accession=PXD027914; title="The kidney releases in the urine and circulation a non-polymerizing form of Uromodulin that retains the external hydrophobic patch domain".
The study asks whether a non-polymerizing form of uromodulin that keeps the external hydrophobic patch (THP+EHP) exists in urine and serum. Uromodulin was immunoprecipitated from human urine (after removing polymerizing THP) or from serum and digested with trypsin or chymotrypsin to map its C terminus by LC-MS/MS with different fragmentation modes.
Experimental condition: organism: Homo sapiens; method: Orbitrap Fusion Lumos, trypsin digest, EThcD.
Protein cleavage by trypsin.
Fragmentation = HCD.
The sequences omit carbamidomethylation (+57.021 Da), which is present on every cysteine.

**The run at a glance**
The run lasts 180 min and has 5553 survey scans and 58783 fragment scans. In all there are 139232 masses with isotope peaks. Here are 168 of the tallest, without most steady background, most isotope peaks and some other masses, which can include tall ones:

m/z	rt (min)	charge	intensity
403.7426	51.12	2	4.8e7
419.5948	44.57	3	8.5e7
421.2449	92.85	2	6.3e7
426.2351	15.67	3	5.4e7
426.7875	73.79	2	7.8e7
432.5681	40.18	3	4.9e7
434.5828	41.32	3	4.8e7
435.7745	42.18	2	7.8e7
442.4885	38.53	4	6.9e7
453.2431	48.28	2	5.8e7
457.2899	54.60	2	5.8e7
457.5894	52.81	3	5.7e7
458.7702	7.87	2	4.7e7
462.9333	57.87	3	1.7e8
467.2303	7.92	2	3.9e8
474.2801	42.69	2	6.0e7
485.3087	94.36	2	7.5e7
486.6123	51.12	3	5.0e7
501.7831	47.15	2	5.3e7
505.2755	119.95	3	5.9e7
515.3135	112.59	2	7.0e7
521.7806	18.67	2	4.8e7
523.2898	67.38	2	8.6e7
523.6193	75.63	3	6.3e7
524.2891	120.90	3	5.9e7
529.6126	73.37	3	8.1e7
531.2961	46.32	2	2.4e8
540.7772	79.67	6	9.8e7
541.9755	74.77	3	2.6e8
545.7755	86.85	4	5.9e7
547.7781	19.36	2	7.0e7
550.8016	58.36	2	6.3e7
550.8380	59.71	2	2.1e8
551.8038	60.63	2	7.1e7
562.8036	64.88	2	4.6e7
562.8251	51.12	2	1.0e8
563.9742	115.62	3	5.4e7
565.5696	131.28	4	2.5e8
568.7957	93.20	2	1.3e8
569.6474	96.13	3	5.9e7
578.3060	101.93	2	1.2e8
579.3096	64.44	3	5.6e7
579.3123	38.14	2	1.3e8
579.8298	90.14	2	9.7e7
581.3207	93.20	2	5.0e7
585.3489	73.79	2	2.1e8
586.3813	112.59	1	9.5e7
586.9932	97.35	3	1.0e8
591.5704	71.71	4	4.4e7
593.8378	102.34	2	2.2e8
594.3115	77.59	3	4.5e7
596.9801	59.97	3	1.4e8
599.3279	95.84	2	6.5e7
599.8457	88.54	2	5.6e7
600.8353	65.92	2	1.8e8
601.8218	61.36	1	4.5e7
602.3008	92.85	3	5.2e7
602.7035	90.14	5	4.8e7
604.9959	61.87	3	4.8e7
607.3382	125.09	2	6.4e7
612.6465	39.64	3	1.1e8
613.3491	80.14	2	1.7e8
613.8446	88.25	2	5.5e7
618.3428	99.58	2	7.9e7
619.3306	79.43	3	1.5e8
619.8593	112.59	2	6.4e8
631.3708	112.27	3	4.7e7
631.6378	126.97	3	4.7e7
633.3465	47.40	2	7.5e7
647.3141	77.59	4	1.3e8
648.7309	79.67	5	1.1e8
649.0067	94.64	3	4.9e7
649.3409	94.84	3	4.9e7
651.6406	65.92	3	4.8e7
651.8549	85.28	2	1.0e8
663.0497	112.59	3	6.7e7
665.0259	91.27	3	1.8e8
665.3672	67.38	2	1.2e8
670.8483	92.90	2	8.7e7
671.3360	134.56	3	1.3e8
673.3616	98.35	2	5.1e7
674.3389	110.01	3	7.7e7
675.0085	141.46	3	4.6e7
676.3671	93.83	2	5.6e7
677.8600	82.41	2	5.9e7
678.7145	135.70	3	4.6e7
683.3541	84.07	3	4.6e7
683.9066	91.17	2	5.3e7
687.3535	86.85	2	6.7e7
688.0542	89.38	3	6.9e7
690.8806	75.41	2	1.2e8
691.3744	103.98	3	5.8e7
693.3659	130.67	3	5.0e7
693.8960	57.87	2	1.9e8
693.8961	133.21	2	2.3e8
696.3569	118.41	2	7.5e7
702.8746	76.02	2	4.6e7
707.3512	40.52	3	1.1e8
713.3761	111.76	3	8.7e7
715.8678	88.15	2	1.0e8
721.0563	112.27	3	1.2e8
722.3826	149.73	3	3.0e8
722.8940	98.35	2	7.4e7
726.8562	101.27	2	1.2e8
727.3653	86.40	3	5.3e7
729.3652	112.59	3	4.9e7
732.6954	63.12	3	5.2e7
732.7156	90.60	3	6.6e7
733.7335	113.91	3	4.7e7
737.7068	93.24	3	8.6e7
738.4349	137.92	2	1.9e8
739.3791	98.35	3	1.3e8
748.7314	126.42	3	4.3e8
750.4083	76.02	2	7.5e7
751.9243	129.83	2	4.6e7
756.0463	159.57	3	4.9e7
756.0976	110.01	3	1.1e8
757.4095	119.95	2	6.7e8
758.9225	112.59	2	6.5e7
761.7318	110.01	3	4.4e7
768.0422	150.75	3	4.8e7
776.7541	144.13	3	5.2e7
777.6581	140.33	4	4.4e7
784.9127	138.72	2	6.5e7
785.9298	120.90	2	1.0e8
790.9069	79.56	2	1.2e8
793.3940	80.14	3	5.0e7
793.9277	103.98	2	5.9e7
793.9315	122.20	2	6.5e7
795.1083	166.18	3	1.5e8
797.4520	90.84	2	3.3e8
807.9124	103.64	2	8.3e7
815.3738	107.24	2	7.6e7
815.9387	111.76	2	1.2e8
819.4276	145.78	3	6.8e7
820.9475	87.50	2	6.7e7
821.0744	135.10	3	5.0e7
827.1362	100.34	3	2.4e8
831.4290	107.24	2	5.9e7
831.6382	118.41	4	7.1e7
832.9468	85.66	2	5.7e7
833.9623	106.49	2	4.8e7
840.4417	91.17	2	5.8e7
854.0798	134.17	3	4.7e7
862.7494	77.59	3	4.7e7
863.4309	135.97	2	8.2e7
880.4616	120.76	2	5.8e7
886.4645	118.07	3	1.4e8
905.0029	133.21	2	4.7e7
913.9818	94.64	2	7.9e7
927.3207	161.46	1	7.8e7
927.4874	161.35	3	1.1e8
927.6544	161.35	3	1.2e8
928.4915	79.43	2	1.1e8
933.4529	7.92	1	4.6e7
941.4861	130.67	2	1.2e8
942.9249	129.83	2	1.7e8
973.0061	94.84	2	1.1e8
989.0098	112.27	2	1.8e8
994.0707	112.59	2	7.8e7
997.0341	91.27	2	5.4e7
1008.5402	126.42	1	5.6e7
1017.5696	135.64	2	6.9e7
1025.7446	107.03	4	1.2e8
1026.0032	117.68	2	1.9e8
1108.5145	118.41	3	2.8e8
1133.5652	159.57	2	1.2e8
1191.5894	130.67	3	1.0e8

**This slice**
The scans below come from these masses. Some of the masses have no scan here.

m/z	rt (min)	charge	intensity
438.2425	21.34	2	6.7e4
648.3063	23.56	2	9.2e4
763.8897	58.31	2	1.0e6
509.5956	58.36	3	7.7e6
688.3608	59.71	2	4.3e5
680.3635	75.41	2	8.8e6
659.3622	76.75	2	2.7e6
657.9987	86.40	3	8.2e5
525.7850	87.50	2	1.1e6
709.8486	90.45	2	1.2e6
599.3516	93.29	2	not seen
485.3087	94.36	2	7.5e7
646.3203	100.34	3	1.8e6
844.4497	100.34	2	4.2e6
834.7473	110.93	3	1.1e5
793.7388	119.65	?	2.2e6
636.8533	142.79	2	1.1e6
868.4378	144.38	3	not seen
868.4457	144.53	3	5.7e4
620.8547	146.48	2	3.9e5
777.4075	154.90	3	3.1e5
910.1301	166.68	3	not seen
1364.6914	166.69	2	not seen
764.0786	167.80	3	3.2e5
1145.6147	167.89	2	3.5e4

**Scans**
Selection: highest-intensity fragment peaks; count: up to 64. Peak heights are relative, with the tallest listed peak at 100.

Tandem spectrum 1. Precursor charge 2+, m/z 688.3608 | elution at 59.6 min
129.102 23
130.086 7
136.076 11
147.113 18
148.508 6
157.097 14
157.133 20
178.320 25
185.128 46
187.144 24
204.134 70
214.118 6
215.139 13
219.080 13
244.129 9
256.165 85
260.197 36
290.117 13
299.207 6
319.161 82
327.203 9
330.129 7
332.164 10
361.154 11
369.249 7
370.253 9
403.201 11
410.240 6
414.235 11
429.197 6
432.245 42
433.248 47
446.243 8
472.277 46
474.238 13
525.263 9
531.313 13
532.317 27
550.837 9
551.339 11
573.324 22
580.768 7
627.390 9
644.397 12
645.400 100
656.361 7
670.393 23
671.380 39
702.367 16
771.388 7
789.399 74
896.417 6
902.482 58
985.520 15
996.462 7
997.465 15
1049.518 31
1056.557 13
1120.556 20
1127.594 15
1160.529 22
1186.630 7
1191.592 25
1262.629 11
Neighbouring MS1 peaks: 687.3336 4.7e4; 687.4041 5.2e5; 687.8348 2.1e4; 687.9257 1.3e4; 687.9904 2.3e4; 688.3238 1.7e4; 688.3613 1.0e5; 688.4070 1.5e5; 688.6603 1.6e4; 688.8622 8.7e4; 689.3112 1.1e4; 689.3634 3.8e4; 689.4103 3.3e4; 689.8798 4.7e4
Assignment: IAAAM[Oxidation]LSETPDIK (99%)
Fragment matches: 256.165 [b3]; 789.399 [y7]; 902.482 [y8]; 185.128 [b2]; 472.277 [y4]; 260.197 [y2]; 1049.518 [y9]; 1191.592 [y11]; 129.102 [y1-H2O]; 573.324 [y5]; 1120.556 [y10]; 157.133 [a2]; 147.113 [y1]; 702.367 [y6]; 985.520 [y9-CH4SO]; 1127.594 [y11-CH4SO]; 474.238 [b5]; 290.117 [internal AAM[Oxidation]]; 1056.557 [y10-CH4SO]; 1262.629 [y12]; 361.154 [internal AAAM[Oxidation]]; 403.201 [internal AAM[Oxidation]L]; 332.164 [internal AM[Oxidation]L]; 525.263 [y9++]; 327.203 [b4]; 446.243 [a5]; 656.361 [prec-CH4SO++]; 130.086 [y1-NH3]; 771.388 [y7-H2O]; 410.240 [b5-CH4SO]; 214.118 [internal AAA]; 299.207 [a4]

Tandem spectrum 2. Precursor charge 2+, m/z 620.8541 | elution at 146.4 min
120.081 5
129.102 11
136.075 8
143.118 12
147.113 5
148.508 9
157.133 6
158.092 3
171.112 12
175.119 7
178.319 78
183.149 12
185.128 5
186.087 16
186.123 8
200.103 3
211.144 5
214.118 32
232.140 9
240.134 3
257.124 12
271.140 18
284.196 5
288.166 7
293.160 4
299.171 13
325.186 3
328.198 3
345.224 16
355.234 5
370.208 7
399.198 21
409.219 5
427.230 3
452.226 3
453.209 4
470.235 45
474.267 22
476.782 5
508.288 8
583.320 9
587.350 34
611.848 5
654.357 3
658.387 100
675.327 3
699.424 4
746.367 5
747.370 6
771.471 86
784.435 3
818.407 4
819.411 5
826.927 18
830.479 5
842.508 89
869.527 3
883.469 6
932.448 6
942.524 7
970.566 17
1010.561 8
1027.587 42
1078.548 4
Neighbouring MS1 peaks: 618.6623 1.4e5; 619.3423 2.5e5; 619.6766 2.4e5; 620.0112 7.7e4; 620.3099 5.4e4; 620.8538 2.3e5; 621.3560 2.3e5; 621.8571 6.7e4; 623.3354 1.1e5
Assignment: [Carbamyl]-GIGQAIALELGR (80%) / another sequence or form (20%)
Fragment matches: 658.387 [y6]; 842.508 [y8]; 771.471 [y7]; 470.235 [b5]; 1027.587 [y10]; 587.350 [y5]; 214.118 [b2]; 474.267 [y4]; 399.198 [b4]; 271.140 [b3]; 970.566 [y9]; 186.087 [internal GQ]; 345.224 [y3]; 299.171 [internal IGQ]; 143.118 [internal IG-CO]; 257.124 [internal GQA]; 171.112 [internal IG]; 232.140 [y2]; 583.320 [b6]; 1010.561 [y10-NH3]; 186.123 [a2]; 175.119 [y1]; 370.208 [internal IGQA]; 157.133 [internal AI-CO]; 185.128 [internal AI]; 476.782 [y9-H2O++]; 611.848 [prec-H2O++]; 453.209 [b5-NH3]; 200.103 [internal QA]; 654.357 [b7]; 452.226 [b5-H2O]; 158.092 [y1-NH3]; 328.198 [y3-NH3]

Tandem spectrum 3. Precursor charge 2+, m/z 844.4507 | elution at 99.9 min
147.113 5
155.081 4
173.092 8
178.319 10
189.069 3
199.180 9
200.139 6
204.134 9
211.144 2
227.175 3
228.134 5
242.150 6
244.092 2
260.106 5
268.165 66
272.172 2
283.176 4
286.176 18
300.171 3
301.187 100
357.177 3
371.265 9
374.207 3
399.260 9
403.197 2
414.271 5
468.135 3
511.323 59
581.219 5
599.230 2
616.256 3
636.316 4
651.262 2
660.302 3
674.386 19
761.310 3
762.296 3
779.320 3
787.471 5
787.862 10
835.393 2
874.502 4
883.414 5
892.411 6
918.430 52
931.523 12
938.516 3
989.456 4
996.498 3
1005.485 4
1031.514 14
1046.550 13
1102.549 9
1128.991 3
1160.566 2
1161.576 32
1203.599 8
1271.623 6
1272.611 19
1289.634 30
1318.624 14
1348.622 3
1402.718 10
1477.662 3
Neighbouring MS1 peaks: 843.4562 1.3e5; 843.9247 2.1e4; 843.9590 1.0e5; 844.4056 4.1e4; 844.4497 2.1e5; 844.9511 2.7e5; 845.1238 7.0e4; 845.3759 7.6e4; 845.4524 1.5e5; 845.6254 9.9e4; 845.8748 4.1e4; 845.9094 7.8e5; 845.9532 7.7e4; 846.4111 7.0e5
Assignment: ATLIQDDGSLYPLPGK (99%)
Fragment matches: 301.187 [y3]; 268.165 [b3-H2O]; 511.323 [y5]; 1161.576 [y11]; 1289.634 [y12]; 1272.611 [y12-NH3]; 674.386 [y6]; 286.176 [b3]; 1046.550 [y10]; 931.523 [y9]; 1402.718 [y13]; 399.260 [b4]; 371.265 [a4]; 204.134 [y2]; 199.180 [internal LI-CO]; 173.092 [b2]; 1271.623 [y12-H2O]; 242.150 [internal IQ]; 414.271 [y4]; 787.471 [y7]; 147.113 [y1]; 883.414 [b9-H2O]; 283.176 [y3-H2O]; 874.502 [y8]; 155.081 [b2-H2O]; 636.316 [y12-H2O++]; 357.177 [internal IQD]; 996.498 [b10-H2O]; 227.175 [internal LI]; 374.207 [internal LYP]; 244.092 [internal QD]; 211.144 [internal PL]

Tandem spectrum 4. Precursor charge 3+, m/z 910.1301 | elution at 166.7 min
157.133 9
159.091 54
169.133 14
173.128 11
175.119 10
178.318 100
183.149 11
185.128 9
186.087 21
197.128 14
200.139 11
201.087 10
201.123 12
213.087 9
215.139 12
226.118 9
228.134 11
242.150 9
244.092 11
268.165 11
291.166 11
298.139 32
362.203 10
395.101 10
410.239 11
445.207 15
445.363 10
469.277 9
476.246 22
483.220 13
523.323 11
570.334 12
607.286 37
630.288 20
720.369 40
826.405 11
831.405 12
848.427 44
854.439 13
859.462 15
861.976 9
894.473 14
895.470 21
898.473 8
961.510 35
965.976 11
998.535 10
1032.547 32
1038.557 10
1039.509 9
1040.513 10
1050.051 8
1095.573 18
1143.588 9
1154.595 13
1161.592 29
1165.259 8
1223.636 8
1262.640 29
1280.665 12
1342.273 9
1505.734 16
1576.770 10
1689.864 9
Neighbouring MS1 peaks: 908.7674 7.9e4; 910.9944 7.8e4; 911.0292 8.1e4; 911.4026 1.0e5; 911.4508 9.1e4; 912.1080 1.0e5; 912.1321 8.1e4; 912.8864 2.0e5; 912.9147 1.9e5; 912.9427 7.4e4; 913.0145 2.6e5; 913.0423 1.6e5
Assignment: GQPAEFPVGGVIAGWTEALQLMNAGSK (99%)
Fragment matches: 159.091 [imm. W]; 848.427 [y8]; 720.369 [y7]; 607.286 [y6]; 961.510 [y9]; 298.139 [internal PAE]; 1032.547 [y10]; 1161.592 [y11]; 1262.640 [y12]; 476.246 [y5]; 186.087 [b2]; 630.288 [b6]; 1505.734 [y14]; 445.207 [internal PAEF]; 197.128 [internal PV]; 169.133 [internal PV-CO]; 483.220 [b5]; 831.405 [y8-NH3]; 1280.665 [b14]; 523.323 [internal PVGGVI]; 291.166 [y3]; 826.405 [b8]; 410.239 [internal PVGGV]; 201.087 [internal AE]; 1576.770 [y15]; 362.203 [y4]; 226.118 [internal QP]; 185.128 [internal IA]; 157.133 [internal IA-CO]; 1689.864 [y16]; 1143.588 [y11-H2O]; 242.150 [internal LQ]; 1223.636 [b13]; 1050.051 [y21++]

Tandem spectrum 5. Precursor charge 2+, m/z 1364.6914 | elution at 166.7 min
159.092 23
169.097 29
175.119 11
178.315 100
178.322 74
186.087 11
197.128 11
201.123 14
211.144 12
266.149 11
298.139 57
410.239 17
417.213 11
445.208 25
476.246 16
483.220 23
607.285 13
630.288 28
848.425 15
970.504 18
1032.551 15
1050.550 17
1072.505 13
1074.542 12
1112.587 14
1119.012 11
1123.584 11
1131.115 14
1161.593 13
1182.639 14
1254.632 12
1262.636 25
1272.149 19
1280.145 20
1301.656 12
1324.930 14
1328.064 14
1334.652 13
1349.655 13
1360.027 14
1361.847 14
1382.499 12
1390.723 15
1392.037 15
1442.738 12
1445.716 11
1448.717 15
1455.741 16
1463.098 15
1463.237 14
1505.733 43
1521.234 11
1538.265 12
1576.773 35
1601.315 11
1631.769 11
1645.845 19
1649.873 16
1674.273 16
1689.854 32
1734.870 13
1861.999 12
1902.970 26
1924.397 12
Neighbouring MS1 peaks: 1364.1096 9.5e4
The same neutral mass as scan 4, at another charge and at about the same time. The peaks in common include scan 4's y6, y8, y10, y11, y12, y14, y15 and y16.
Assignment: GQPAEFPVGGVIAGWTEALQLMNAGSK (99%)
Fragment matches: 298.139 [internal PAE]; 1505.733 [y14]; 1576.773 [y15]; 1689.854 [y16]; 630.288 [b6]; 1902.970 [y19]; 1262.636 [y12]; 445.208 [internal PAEF]; 159.092 [imm. W]; 483.220 [b5]; 1272.149 [y25++]; 410.239 [internal PVGGV]; 476.246 [y5]; 1032.551 [y10]; 1448.717 [y13]; 848.425 [y8]; 607.285 [y6]; 1161.593 [y11]; 1123.584 [y22++]; 186.087 [b2]

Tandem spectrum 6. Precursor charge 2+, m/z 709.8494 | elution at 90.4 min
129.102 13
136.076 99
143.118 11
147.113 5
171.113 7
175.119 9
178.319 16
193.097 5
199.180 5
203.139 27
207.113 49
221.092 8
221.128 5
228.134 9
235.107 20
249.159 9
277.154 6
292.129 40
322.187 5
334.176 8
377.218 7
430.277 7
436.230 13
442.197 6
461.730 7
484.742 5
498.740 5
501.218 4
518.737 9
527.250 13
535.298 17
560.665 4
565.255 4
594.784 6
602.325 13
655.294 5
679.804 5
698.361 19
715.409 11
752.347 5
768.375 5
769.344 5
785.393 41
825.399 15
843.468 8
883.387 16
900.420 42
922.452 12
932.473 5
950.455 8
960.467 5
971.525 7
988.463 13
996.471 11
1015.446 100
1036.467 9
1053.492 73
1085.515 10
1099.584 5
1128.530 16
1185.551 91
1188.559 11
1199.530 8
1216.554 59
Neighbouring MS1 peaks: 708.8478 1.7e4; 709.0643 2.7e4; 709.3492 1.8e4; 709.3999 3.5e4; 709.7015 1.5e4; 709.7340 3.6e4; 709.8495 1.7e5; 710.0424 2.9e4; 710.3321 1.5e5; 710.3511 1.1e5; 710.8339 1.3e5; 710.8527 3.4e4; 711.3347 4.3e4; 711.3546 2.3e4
Assignment: MPHQAGFNLGYIA (99%)
Fragment matches: 136.076 [imm. Y]; 1053.492 [b10]; 1216.554 [b11]; 203.139 [y2]; 883.387 [b8]; 527.250 [b10++]; 1188.559 [a11]; 996.471 [b9]; 518.737 [b10-NH3++]; 1036.467 [b10-NH3]; 334.176 [internal LGY]; 1199.530 [b11-NH3]; 442.197 [b8++]; 769.344 [b7]; 498.740 [b9++]; 565.255 [b5]

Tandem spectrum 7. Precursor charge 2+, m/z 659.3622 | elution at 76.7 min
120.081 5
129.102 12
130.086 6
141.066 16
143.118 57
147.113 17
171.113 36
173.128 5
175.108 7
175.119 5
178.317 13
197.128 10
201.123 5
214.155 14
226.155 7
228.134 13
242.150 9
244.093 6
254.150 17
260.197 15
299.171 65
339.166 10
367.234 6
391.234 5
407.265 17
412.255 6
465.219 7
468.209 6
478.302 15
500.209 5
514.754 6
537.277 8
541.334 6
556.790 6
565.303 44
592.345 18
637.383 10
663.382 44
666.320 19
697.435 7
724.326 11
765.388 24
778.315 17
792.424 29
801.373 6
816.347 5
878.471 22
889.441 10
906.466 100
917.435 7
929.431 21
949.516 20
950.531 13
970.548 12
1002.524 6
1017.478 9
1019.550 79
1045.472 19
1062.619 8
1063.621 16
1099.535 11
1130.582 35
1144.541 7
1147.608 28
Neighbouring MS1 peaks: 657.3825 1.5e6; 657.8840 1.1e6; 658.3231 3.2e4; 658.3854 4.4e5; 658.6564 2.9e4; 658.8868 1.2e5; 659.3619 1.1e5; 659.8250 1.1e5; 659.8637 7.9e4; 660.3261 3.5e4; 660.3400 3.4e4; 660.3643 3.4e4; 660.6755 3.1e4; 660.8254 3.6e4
Assignment: AVQLNEANAFLK (99%)
Fragment matches: 906.466 [y8]; 1019.550 [y9]; 299.171 [b3]; 143.118 [a2]; 565.303 [y10-H2O++]; 663.382 [y6]; 171.113 [b2]; 1130.582 [y10-NH3]; 792.424 [y7]; 1147.608 [y10]; 592.345 [y5]; 407.265 [y3]; 147.113 [y1]; 260.197 [y2]; 478.302 [y4]; 214.155 [internal QL-CO]; 228.134 [internal VQ]; 129.102 [y1-H2O]; 889.441 [y8-NH3]; 242.150 [internal QL]; 1002.524 [y9-NH3]; 244.093 [internal NE]; 130.086 [y1-NH3]; 412.255 [b4]; 120.081 [imm. F]

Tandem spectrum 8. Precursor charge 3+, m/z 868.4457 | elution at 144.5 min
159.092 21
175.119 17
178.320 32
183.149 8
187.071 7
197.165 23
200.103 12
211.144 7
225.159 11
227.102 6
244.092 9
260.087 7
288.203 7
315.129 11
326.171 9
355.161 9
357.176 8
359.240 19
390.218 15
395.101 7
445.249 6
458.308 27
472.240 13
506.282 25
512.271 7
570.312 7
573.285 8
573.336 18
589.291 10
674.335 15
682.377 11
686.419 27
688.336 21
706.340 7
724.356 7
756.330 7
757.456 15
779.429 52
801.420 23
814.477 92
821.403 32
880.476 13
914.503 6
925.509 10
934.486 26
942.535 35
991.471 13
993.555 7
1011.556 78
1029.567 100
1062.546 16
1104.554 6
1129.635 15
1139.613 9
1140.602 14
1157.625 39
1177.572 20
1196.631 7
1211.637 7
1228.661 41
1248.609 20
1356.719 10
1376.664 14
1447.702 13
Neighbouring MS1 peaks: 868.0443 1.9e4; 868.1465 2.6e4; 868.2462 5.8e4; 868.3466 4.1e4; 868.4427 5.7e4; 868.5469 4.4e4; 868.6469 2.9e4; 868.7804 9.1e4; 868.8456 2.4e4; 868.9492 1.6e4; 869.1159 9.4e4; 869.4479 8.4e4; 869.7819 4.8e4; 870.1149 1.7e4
Assignment: DGSLYEVQVLESSGQPLLDQAAQR (90%)
Fragment matches: 1011.556 [y9]; 506.282 [y9++]; 801.420 [y7]; 688.336 [y6]; 175.119 [y1]; 991.471 [b9]; 315.129 [internal DQA]; 355.161 [b4-H2O]; 1139.613 [y10]; 357.176 [internal EVQ]; 1196.631 [y11]; 260.087 [b3]; 570.312 [y10++]; 1104.554 [b10]; 914.503 [y8]; 445.249 [y4]

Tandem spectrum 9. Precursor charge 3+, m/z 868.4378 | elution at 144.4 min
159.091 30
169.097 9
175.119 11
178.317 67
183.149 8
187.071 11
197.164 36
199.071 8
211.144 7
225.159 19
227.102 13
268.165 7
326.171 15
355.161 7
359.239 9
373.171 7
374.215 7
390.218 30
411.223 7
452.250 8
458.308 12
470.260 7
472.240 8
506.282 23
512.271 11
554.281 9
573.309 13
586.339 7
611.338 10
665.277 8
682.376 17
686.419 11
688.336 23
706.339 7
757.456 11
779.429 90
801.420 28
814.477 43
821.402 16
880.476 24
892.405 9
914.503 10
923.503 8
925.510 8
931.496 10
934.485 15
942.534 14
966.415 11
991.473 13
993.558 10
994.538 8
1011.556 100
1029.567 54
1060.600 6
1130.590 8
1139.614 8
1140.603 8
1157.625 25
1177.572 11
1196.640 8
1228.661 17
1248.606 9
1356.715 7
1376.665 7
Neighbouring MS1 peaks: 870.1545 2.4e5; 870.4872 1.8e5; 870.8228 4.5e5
Same precursor as scan 8 and at about the same time. Shared peaks include that scan's y1, y6, y7, y8, y9, y9++, y10 and y11.
Assignment: DGSLYEVQVLESSGQPLLDQAAQR (99%)
Fragment matches: 1011.556 [y9]; 801.420 [y7]; 506.282 [y9++]; 688.336 [y6]; 573.309 [y5]; 991.473 [b9]; 175.119 [y1]; 914.503 [y8]; 892.405 [b8]; 665.277 [b6]; 1139.614 [y10]; 1196.640 [y11]; 994.538 [y9-NH3]; 355.161 [b4-H2O]; 374.215 [y3]; 373.171 [b4]; 470.260 [internal QVLE]
Further peaks fit a co-eluting peptide: KDEVTTFLQDAQAQSQGALDVALR (3+), giving 359.239 [y3]; 458.308 [y4]; 472.240 [b4]; 686.419 [y6]; 757.456 [y7]; 814.477 [y8]; 821.402 [b7]; 934.485 [b8]; 942.534 [y9]; 1029.567 [y10]; 1157.625 [y11]; 1177.572 [b10]; 1228.661 [y12]; 1248.606 [b11]; 1356.715 [y13]; 1376.665 [b12]

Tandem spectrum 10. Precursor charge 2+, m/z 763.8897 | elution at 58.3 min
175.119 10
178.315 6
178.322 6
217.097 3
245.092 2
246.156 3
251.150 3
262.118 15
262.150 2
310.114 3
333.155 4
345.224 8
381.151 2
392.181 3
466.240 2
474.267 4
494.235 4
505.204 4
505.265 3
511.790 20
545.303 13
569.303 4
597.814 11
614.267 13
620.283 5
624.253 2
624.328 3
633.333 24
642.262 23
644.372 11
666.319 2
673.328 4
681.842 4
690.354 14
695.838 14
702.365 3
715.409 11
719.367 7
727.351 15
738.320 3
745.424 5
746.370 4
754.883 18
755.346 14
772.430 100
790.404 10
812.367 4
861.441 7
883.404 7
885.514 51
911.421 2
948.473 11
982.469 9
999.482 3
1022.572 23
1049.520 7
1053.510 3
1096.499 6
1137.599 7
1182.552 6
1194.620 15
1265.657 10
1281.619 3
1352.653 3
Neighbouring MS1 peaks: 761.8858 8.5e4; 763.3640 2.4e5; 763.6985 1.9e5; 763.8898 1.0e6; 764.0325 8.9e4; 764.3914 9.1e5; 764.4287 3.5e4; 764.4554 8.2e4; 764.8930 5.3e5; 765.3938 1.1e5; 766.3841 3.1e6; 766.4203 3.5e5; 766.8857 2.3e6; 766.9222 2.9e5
Assignment: FNAGDHLGAVAEVAR (99%)
Fragment matches: 772.430 [y8]; 885.514 [y9]; 633.333 [y13++]; 642.262 [b6]; 1022.572 [y10]; 511.790 [y10++]; 754.883 [prec-H2O++]; 727.351 [a7]; 262.118 [b2]; 1194.620 [y12]; 690.354 [y14++]; 755.346 [b7]; 545.303 [y5]; 614.267 [a6]; 715.409 [y7]; 644.372 [y6]; 597.814 [y12++]; 1265.657 [y13]; 175.119 [y1]; 982.469 [b10]; 345.224 [y3]; 883.404 [b9]; 1137.599 [y11]; 1182.552 [b12]; 474.267 [y4]; 569.303 [y11++]; 333.155 [b3]; 505.204 [b5]; 681.842 [y14-NH3++]; 812.367 [b8]; 251.150 [internal HL]; 246.156 [y2]; 738.320 [b7-NH3]; 1281.619 [b13]; 1053.510 [b11]; 1352.653 [b14]; 310.114 [internal GDH]; 624.328 [y13-H2O++]; 624.253 [b6-H2O]; 381.151 [internal AGDH]; 245.092 [b2-NH3]

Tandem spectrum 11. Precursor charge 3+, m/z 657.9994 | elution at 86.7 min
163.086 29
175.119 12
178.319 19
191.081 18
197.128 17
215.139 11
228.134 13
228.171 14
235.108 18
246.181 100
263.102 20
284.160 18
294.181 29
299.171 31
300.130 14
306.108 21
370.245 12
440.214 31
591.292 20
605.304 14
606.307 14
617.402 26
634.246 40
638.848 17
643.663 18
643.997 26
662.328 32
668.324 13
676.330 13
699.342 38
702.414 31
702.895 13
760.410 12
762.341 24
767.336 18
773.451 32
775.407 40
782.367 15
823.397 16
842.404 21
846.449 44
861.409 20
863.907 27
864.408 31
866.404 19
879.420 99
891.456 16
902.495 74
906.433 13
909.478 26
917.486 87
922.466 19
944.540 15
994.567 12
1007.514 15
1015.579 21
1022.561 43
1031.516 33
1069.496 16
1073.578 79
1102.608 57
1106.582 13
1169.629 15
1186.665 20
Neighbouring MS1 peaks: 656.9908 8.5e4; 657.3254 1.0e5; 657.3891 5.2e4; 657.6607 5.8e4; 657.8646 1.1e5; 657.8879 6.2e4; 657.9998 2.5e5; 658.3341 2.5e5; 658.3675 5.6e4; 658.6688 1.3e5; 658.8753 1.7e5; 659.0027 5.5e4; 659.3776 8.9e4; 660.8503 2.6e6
Assignment: [Carbamyl]-FDFDKAVVKPNSYGDVK (85%) / another sequence or form (15%)
Fragment matches: 246.181 [y2]; 879.420 [y8]; 634.246 [internal PNSYGD]; 864.408 [b15++ isotope]; 440.214 [y8++]; 163.086 [a1]; 863.907 [b15++]; 306.108 [b2]; 861.409 [y8-H2O]; 866.404 [b7]; 191.081 [b1]; 767.336 [b6]; 638.848 [y12++]; 891.456 [y16++]; 1007.514 [y9]; 782.367 [y7]; 228.171 [y2-H2O]; 668.324 [y6]; 1106.582 [y10]; 702.895 [y13++]; 760.410 [y14++]

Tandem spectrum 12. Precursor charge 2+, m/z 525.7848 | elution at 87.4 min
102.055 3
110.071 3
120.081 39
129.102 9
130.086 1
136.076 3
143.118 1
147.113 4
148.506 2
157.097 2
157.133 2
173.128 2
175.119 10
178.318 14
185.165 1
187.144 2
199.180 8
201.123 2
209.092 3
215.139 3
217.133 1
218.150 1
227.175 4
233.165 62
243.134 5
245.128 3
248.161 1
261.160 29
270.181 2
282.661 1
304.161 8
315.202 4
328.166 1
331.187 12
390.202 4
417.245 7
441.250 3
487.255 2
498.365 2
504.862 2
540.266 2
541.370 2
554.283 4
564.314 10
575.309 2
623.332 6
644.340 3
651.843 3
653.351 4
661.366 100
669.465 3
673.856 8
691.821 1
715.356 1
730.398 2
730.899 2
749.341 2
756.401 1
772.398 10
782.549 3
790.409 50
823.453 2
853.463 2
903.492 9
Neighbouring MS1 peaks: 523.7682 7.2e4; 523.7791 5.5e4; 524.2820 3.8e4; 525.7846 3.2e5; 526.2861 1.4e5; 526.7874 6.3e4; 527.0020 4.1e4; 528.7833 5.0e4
Assignment: FIEPFIER (75%) / FLEPFIER (25%)
These differ only by I and L, which have the same mass.
Fragment matches, taking the likeliest candidate: 661.366 [y5]; 233.165 [a2]; 790.409 [y6]; 120.081 [imm. F]; 261.160 [b2]; 331.187 [y5++]; 772.398 [y6-H2O]; 564.314 [y4]; 175.119 [y1]; 903.492 [y7]; 304.161 [y2]; 417.245 [y3]; 243.134 [internal IE]; 390.202 [b3]; 245.128 [internal PF]; 215.139 [internal IE-CO]; 644.340 [y5-NH3]; 102.055 [imm. E]; 487.255 [b4]; 282.661 [y4++]; 217.133 [internal PF-CO]

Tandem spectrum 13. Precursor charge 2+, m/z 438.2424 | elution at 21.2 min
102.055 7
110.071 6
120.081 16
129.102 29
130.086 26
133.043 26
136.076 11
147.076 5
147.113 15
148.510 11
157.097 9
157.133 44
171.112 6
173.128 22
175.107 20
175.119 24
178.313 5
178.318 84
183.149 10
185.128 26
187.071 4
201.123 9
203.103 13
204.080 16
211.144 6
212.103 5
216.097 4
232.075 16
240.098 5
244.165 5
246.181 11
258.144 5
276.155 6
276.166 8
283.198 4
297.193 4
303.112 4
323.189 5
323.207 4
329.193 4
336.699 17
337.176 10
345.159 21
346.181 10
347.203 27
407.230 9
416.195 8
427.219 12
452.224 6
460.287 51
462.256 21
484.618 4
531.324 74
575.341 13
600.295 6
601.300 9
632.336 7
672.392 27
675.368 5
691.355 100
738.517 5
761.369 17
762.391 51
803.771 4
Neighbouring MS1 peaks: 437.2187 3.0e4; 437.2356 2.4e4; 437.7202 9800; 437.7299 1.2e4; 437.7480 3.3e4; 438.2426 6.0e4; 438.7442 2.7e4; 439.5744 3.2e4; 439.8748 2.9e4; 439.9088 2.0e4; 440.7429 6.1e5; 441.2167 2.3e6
Assignment: LACALATR (70%) / LACAIATR (30%)
These differ only by I and L, which have the same mass.
Fragment matches, taking the likeliest candidate: 691.355 [y6]; 531.324 [y5]; 762.391 [y7]; 460.287 [y4]; 157.133 [a2]; 347.203 [y3]; 185.128 [b2]; 133.043 [imm. C(cam)]; 175.119 [y1]; 345.159 [b3]; 204.080 [internal AC-CO]; 232.075 [internal AC]; 337.176 [y6-H2O++]; 346.181 [y6++]; 276.166 [y2]; 416.195 [b4]; 329.193 [y3-H2O]; 303.112 [internal ACA]

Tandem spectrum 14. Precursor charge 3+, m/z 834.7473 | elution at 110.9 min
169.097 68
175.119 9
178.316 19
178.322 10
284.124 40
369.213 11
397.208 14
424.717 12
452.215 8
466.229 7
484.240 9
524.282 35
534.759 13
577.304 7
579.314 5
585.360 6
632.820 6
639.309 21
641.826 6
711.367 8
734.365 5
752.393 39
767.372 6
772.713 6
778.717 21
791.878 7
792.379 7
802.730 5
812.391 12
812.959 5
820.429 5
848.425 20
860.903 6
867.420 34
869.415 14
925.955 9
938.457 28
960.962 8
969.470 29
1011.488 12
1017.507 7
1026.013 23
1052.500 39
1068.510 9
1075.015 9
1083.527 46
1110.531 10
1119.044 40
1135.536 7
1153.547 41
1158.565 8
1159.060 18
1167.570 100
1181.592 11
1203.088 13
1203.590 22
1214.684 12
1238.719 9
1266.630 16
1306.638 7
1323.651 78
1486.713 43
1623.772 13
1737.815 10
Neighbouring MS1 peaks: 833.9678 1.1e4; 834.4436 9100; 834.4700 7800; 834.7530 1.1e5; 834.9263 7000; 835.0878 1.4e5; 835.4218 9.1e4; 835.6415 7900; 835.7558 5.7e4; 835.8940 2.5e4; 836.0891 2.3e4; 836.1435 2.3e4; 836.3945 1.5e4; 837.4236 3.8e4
Assignment: PAPADLSINHYGLTNADLDTTFR (99%)
Fragment matches: 1167.570 [y21++]; 1323.651 [y12]; 169.097 [b2]; 1083.527 [y19++]; 1486.713 [y13]; 1153.547 [y10]; 1119.044 [y20++]; 284.124 [internal PAD]; 752.393 [y6]; 1052.500 [y9]; 524.282 [y4]; 867.420 [y7]; 969.470 [y17++]; 938.457 [y8]; 1026.013 [y18++]; 1203.590 [y22++ isotope]; 778.717 [y21+++]; 639.309 [y5]; 1159.060 [y21-NH3++]; 1266.630 [y11]; 397.208 [internal PADL]; 869.415 [y15++]; 1623.772 [y14]; 1203.088 [y22++]; 812.391 [y14++]; 1110.531 [y20-NH3++]; 1737.815 [y15]; 1075.015 [y19-NH3++]; 175.119 [y1]; 925.955 [y16++]; 484.240 [internal PADLS]; 1158.565 [y21-H2O++]; 960.962 [y17-NH3++]; 452.215 [b5]; 1017.507 [y18-NH3++]; 1306.638 [y12-NH3]; 1135.536 [y10-H2O]; 860.903 [y15-NH3++]

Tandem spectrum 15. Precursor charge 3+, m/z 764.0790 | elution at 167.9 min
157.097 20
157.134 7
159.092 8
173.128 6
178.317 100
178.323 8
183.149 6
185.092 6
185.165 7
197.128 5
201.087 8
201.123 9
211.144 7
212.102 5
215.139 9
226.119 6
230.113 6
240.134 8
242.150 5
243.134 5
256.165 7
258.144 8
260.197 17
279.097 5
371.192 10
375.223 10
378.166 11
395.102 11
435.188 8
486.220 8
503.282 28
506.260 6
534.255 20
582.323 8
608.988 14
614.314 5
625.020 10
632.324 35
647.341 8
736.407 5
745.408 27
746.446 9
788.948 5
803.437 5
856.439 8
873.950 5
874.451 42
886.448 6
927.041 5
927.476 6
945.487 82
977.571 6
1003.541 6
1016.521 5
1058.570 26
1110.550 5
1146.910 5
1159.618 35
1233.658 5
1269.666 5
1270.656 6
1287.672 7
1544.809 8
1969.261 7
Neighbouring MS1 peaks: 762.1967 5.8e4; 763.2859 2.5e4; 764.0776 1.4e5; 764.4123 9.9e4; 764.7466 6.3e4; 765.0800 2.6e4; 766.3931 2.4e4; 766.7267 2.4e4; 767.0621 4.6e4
Assignment: GVVDYVLGSLQTLAEIEGADLK (99%)
Fragment matches: 945.487 [y9]; 874.451 [y8]; 632.324 [y6]; 1159.618 [y11]; 503.282 [y5]; 745.408 [y7]; 1058.570 [y10]; 534.255 [b5]; 157.097 [b2]; 260.197 [y2]; 378.166 [internal VDY]; 375.223 [y3]; 371.192 [b4]; 215.139 [internal TL]; 201.123 [internal SL]; 1544.809 [y15]; 201.087 [internal AE]; 240.134 [internal LGS-H2O]; 856.439 [y8-H2O]; 258.144 [internal LGS]; 256.165 [b3]; 1287.672 [y12]; 230.113 [internal QT]; 927.476 [y9-H2O]; 506.260 [a5]; 1270.656 [y12-NH3]; 1003.541 [b10]; 173.128 [internal SL-CO]; 614.314 [y6-H2O]; 242.150 [internal LQ]; 279.097 [internal DY]; 243.134 [internal EI]; 197.128 [internal TL-H2O]; 212.102 [internal QT-H2O]; 1269.666 [y12-H2O]

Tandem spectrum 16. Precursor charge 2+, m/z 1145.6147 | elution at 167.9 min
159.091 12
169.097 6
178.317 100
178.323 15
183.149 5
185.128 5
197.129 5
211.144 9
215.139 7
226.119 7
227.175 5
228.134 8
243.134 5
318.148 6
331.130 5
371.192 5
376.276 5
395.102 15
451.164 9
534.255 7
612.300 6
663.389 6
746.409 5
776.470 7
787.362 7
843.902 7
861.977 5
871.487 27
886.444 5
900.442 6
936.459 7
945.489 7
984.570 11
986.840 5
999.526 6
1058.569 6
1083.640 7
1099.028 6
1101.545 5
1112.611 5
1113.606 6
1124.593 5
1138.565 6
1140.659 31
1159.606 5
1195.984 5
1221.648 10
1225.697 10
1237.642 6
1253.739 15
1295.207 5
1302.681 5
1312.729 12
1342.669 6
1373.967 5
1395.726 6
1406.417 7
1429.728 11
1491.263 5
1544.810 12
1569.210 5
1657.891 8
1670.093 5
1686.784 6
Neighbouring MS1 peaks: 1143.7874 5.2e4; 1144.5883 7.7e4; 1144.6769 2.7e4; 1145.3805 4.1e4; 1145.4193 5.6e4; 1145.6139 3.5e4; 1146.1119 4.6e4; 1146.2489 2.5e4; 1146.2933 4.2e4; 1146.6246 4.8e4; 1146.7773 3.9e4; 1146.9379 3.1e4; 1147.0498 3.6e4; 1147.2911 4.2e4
The same neutral mass as scan 15, in a different charge state and at about the same time. Recurring here: scan 15's b4, b5, y9, y10, y11 and y15.
Assignment: GVVDYVLGSLQTLAEIEGADLK (90%)
Fragment matches: 1544.810 [y15]; 1657.891 [y16]; 945.489 [y9]; 534.255 [b5]; 1058.569 [y10]; 1113.606 [b11-H2O]; 371.192 [b4]; 1159.606 [y11]; 746.409 [b7]

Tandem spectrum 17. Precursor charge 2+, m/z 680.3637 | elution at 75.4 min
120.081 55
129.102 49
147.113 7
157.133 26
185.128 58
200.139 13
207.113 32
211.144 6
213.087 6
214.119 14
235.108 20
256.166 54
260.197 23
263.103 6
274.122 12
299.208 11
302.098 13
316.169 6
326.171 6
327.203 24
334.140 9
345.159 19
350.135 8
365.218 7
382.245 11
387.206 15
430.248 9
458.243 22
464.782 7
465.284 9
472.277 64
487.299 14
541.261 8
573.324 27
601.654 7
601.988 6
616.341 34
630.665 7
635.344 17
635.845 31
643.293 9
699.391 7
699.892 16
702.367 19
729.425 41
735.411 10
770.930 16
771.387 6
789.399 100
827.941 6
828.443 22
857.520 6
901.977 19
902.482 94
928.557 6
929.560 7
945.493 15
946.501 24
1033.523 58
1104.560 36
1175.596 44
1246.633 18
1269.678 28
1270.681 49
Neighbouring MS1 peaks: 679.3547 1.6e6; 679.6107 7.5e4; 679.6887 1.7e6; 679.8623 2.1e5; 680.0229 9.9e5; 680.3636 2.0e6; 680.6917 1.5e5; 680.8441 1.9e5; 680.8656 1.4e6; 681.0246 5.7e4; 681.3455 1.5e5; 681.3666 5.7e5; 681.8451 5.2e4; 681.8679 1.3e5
Compared with scan 1, this peptide measures about 15.99 Da lighter. The peaks in common include scan 1's b4, y1, y2, y4, y5, y6, y7 and y8. Moved by the same mass: scan 1's b5 to 458.243, y9 to 1033.523, y10 to 1104.560, y11 to 1175.596, y12 to 1246.633.
Assignment: IAAAMLSETPDIK (99%)
Fragment matches: 789.399 [y7]; 902.482 [y8]; 472.277 [y4]; 185.128 [b2]; 1033.523 [y9]; 256.166 [b3]; 129.102 [y1-H2O]; 1175.596 [y11]; 1104.560 [y10]; 573.324 [y5]; 157.133 [a2]; 327.203 [b4]; 260.197 [y2]; 458.243 [b5]; 702.367 [y6]; 345.159 [internal AAAM]; 1246.633 [y12]; 387.206 [internal AAML]; 214.119 [internal AAA]; 274.122 [internal AAM]; 299.208 [a4]; 430.248 [a5]; 147.113 [y1]; 326.171 [internal PDI]; 771.387 [y7-H2O]; 213.087 [internal PD]; 316.169 [internal AML]
Further peaks fit a co-eluting peptide: FSFDAAKPEDAKIEVNVR (3+), giving 235.108 [b2]; 487.299 [y4]; 616.341 [y5]; 729.425 [y6]; 857.520 [y7]; 928.557 [y8]; 1269.678 [y11]

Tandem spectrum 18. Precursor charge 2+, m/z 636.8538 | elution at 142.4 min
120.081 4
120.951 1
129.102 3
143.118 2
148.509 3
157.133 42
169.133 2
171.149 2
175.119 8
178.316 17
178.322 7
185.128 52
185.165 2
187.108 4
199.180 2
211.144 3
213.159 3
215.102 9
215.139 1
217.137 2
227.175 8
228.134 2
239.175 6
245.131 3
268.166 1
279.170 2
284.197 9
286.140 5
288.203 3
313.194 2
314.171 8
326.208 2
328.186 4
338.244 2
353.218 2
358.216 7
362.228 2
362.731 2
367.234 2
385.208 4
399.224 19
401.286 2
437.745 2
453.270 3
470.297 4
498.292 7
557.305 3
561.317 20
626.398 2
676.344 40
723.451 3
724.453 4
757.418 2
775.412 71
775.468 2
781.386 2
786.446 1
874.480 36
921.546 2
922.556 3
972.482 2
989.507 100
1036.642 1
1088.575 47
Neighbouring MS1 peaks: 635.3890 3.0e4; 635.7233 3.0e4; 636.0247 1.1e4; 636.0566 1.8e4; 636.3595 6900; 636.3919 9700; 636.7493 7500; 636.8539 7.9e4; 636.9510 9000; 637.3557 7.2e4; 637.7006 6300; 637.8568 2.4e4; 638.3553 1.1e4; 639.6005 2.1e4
Assignment: ALVDVVDCLLR (99%)
Fragment matches: 989.507 [y8]; 775.412 [y6]; 185.128 [b2]; 1088.575 [y9]; 157.133 [a2]; 676.344 [y5]; 874.480 [y7]; 561.317 [y4]; 399.224 [b4]; 284.197 [b3]; 215.102 [internal VD]; 314.171 [internal VDV]; 175.119 [y1]; 227.175 [internal LL]; 498.292 [b5]; 470.297 [a5]; 187.108 [internal VD-CO]; 328.186 [internal LVD]; 288.203 [y2]; 213.159 [internal LV]; 972.482 [y8-NH3]; 185.165 [internal LV-CO]; 401.286 [y3]; 437.745 [y7++]; 199.180 [internal LL-CO]

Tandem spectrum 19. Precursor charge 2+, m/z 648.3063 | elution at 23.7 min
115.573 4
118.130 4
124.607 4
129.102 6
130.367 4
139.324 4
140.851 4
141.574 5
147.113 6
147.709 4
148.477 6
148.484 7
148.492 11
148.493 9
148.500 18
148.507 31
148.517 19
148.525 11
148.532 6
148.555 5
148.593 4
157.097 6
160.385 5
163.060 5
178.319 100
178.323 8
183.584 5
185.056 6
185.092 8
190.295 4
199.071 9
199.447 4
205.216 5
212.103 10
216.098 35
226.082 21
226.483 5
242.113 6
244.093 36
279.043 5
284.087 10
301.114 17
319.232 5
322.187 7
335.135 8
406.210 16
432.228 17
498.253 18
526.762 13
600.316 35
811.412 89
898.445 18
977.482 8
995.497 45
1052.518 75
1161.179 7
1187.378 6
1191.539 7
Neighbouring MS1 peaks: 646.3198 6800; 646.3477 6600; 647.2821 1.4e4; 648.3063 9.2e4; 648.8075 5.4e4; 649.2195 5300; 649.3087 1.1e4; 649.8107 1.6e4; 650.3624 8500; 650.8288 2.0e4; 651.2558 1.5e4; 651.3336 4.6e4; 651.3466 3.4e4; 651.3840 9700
Assignment: NEGPSPNPAGPMK (99%)
Fragment matches: 811.412 [y8]; 1052.518 [y11]; 995.497 [y10]; 244.093 [b2]; 600.316 [y6]; 216.098 [a2]; 226.082 [b2-H2O]; 898.445 [y9]; 498.253 [y10++]; 301.114 [b3]; 432.228 [y4]; 406.210 [y8++]; 526.762 [y11++]; 212.103 [internal PN]; 284.087 [b3-NH3]; 977.482 [y10-H2O]; 185.092 [internal PS]; 129.102 [y1-H2O]; 242.113 [internal GPS]; 147.113 [y1]; 157.097 [internal PS-CO]

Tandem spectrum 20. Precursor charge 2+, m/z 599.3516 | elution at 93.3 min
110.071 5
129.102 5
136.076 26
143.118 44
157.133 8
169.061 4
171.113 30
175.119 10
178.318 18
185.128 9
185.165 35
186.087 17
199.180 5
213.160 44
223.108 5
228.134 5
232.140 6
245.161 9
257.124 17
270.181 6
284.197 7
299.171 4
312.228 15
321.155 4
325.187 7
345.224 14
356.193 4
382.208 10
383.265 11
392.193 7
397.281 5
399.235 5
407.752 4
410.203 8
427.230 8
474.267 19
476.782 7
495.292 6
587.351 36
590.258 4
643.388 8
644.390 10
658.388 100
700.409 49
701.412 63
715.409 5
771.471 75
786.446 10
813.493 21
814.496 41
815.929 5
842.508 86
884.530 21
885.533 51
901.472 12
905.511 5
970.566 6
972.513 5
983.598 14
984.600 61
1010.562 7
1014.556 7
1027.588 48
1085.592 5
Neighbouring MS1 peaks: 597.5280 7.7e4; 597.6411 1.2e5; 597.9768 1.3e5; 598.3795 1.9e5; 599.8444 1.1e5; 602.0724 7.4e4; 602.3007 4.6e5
Assignment: GIGQAIALELGR (99%)
Fragment matches: 658.388 [y6]; 842.508 [y8]; 771.471 [y7]; 1027.588 [y10]; 143.118 [a2]; 587.351 [y5]; 171.113 [b2]; 474.267 [y4]; 257.124 [internal GQA]; 186.087 [internal GQ]; 345.224 [y3]; 175.119 [y1]; 185.128 [internal AI]; 410.203 [b5-NH3]; 157.133 [internal AI-CO]; 427.230 [b5]; 476.782 [y9-H2O++]; 1010.562 [y10-NH3]; 970.566 [y9]; 232.140 [y2]; 399.235 [a5]; 228.134 [b3]; 356.193 [b4]; 299.171 [internal IGQ]
Further peaks fit a co-eluting peptide: IVVALGGNALLR (2+), giving 213.160 [b2]; 312.228 [b3]; 383.265 [b4]; 643.388 [y6]; 700.409 [y7]; 813.493 [y8]; 884.530 [y9]; 983.598 [y10]

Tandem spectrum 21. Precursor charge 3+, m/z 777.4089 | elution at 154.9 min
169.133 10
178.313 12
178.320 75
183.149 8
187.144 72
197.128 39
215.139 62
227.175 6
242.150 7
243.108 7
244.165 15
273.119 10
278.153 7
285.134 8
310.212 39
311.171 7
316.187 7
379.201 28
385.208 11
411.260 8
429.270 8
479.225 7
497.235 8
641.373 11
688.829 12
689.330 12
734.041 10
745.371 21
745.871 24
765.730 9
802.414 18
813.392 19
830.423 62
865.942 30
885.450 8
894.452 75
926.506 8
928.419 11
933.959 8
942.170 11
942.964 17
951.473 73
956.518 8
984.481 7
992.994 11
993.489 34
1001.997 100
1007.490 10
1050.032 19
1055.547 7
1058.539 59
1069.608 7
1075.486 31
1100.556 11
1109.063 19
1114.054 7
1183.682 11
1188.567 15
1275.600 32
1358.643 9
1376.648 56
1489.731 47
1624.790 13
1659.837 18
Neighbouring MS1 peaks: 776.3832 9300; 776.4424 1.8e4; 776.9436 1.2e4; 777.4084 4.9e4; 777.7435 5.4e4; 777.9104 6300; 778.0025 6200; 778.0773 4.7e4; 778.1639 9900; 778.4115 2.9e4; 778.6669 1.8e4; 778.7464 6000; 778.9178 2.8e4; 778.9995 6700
Assignment: LTLTNGAGILTSIFDRYDTMK (99%)
Fragment matches: 1001.997 [y18++]; 894.452 [y16++]; 951.473 [y17++]; 187.144 [a2]; 215.139 [b2]; 830.423 [y14++]; 1058.539 [y19++]; 1376.648 [y11]; 1489.731 [y12]; 310.212 [b3-H2O]; 197.128 [b2-H2O]; 993.489 [y18-NH3++]; 1275.600 [y10]; 1075.486 [y8]; 865.942 [y15++]; 379.201 [y3]; 745.871 [y12++ isotope]; 745.371 [y12++]; 813.392 [y6]; 1050.032 [y19-NH3++]; 1109.063 [y20++]; 1659.837 [y14]; 942.964 [y17-NH3++]; 1188.567 [y9]; 689.330 [y11++ isotope]; 688.829 [y11++]; 992.994 [y18-H2O++]; 928.419 [y7]; 1100.556 [y20-NH3++]; 273.119 [internal TNG]; 1358.643 [y11-H2O]; 885.450 [y16-H2O++]; 429.270 [b4]; 411.260 [b4-H2O]; 243.108 [internal NGA]; 242.150 [internal AGI]; 278.153 [y2]; 316.187 [internal TLT]; 227.175 [internal IL]

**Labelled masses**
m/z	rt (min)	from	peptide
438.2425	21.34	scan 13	LACALATR (I or L uncertain)
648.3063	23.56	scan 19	NEGPSPNPAGPMK
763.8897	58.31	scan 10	FNAGDHLGAVAEVAR
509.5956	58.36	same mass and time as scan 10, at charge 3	FNAGDHLGAVAEVAR
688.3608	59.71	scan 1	IAAAM[Oxidation]LSETPDIK
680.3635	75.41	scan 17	IAAAMLSETPDIK
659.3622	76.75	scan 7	AVQLNEANAFLK
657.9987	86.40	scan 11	[Carbamyl]-FDFDKAVVKPNSYGDVK
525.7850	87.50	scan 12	FIEPFIER (I or L uncertain)
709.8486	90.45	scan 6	MPHQAGFNLGYIA
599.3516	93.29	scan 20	GIGQAIALELGR
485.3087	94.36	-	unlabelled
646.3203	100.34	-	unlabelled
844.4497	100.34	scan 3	ATLIQDDGSLYPLPGK
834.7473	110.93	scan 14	PAPADLSINHYGLTNADLDTTFR
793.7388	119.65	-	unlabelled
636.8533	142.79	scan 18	ALVDVVDCLLR
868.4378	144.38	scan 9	DGSLYEVQVLESSGQPLLDQAAQR
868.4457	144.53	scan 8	DGSLYEVQVLESSGQPLLDQAAQR
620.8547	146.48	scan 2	[Carbamyl]-GIGQAIALELGR (uncertain)
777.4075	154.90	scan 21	LTLTNGAGILTSIFDRYDTMK
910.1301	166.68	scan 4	GQPAEFPVGGVIAGWTEALQLMNAGSK
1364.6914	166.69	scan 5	GQPAEFPVGGVIAGWTEALQLMNAGSK
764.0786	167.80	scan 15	GVVDYVLGSLQTLAEIEGADLK
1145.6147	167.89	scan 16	GVVDYVLGSLQTLAEIEGADLK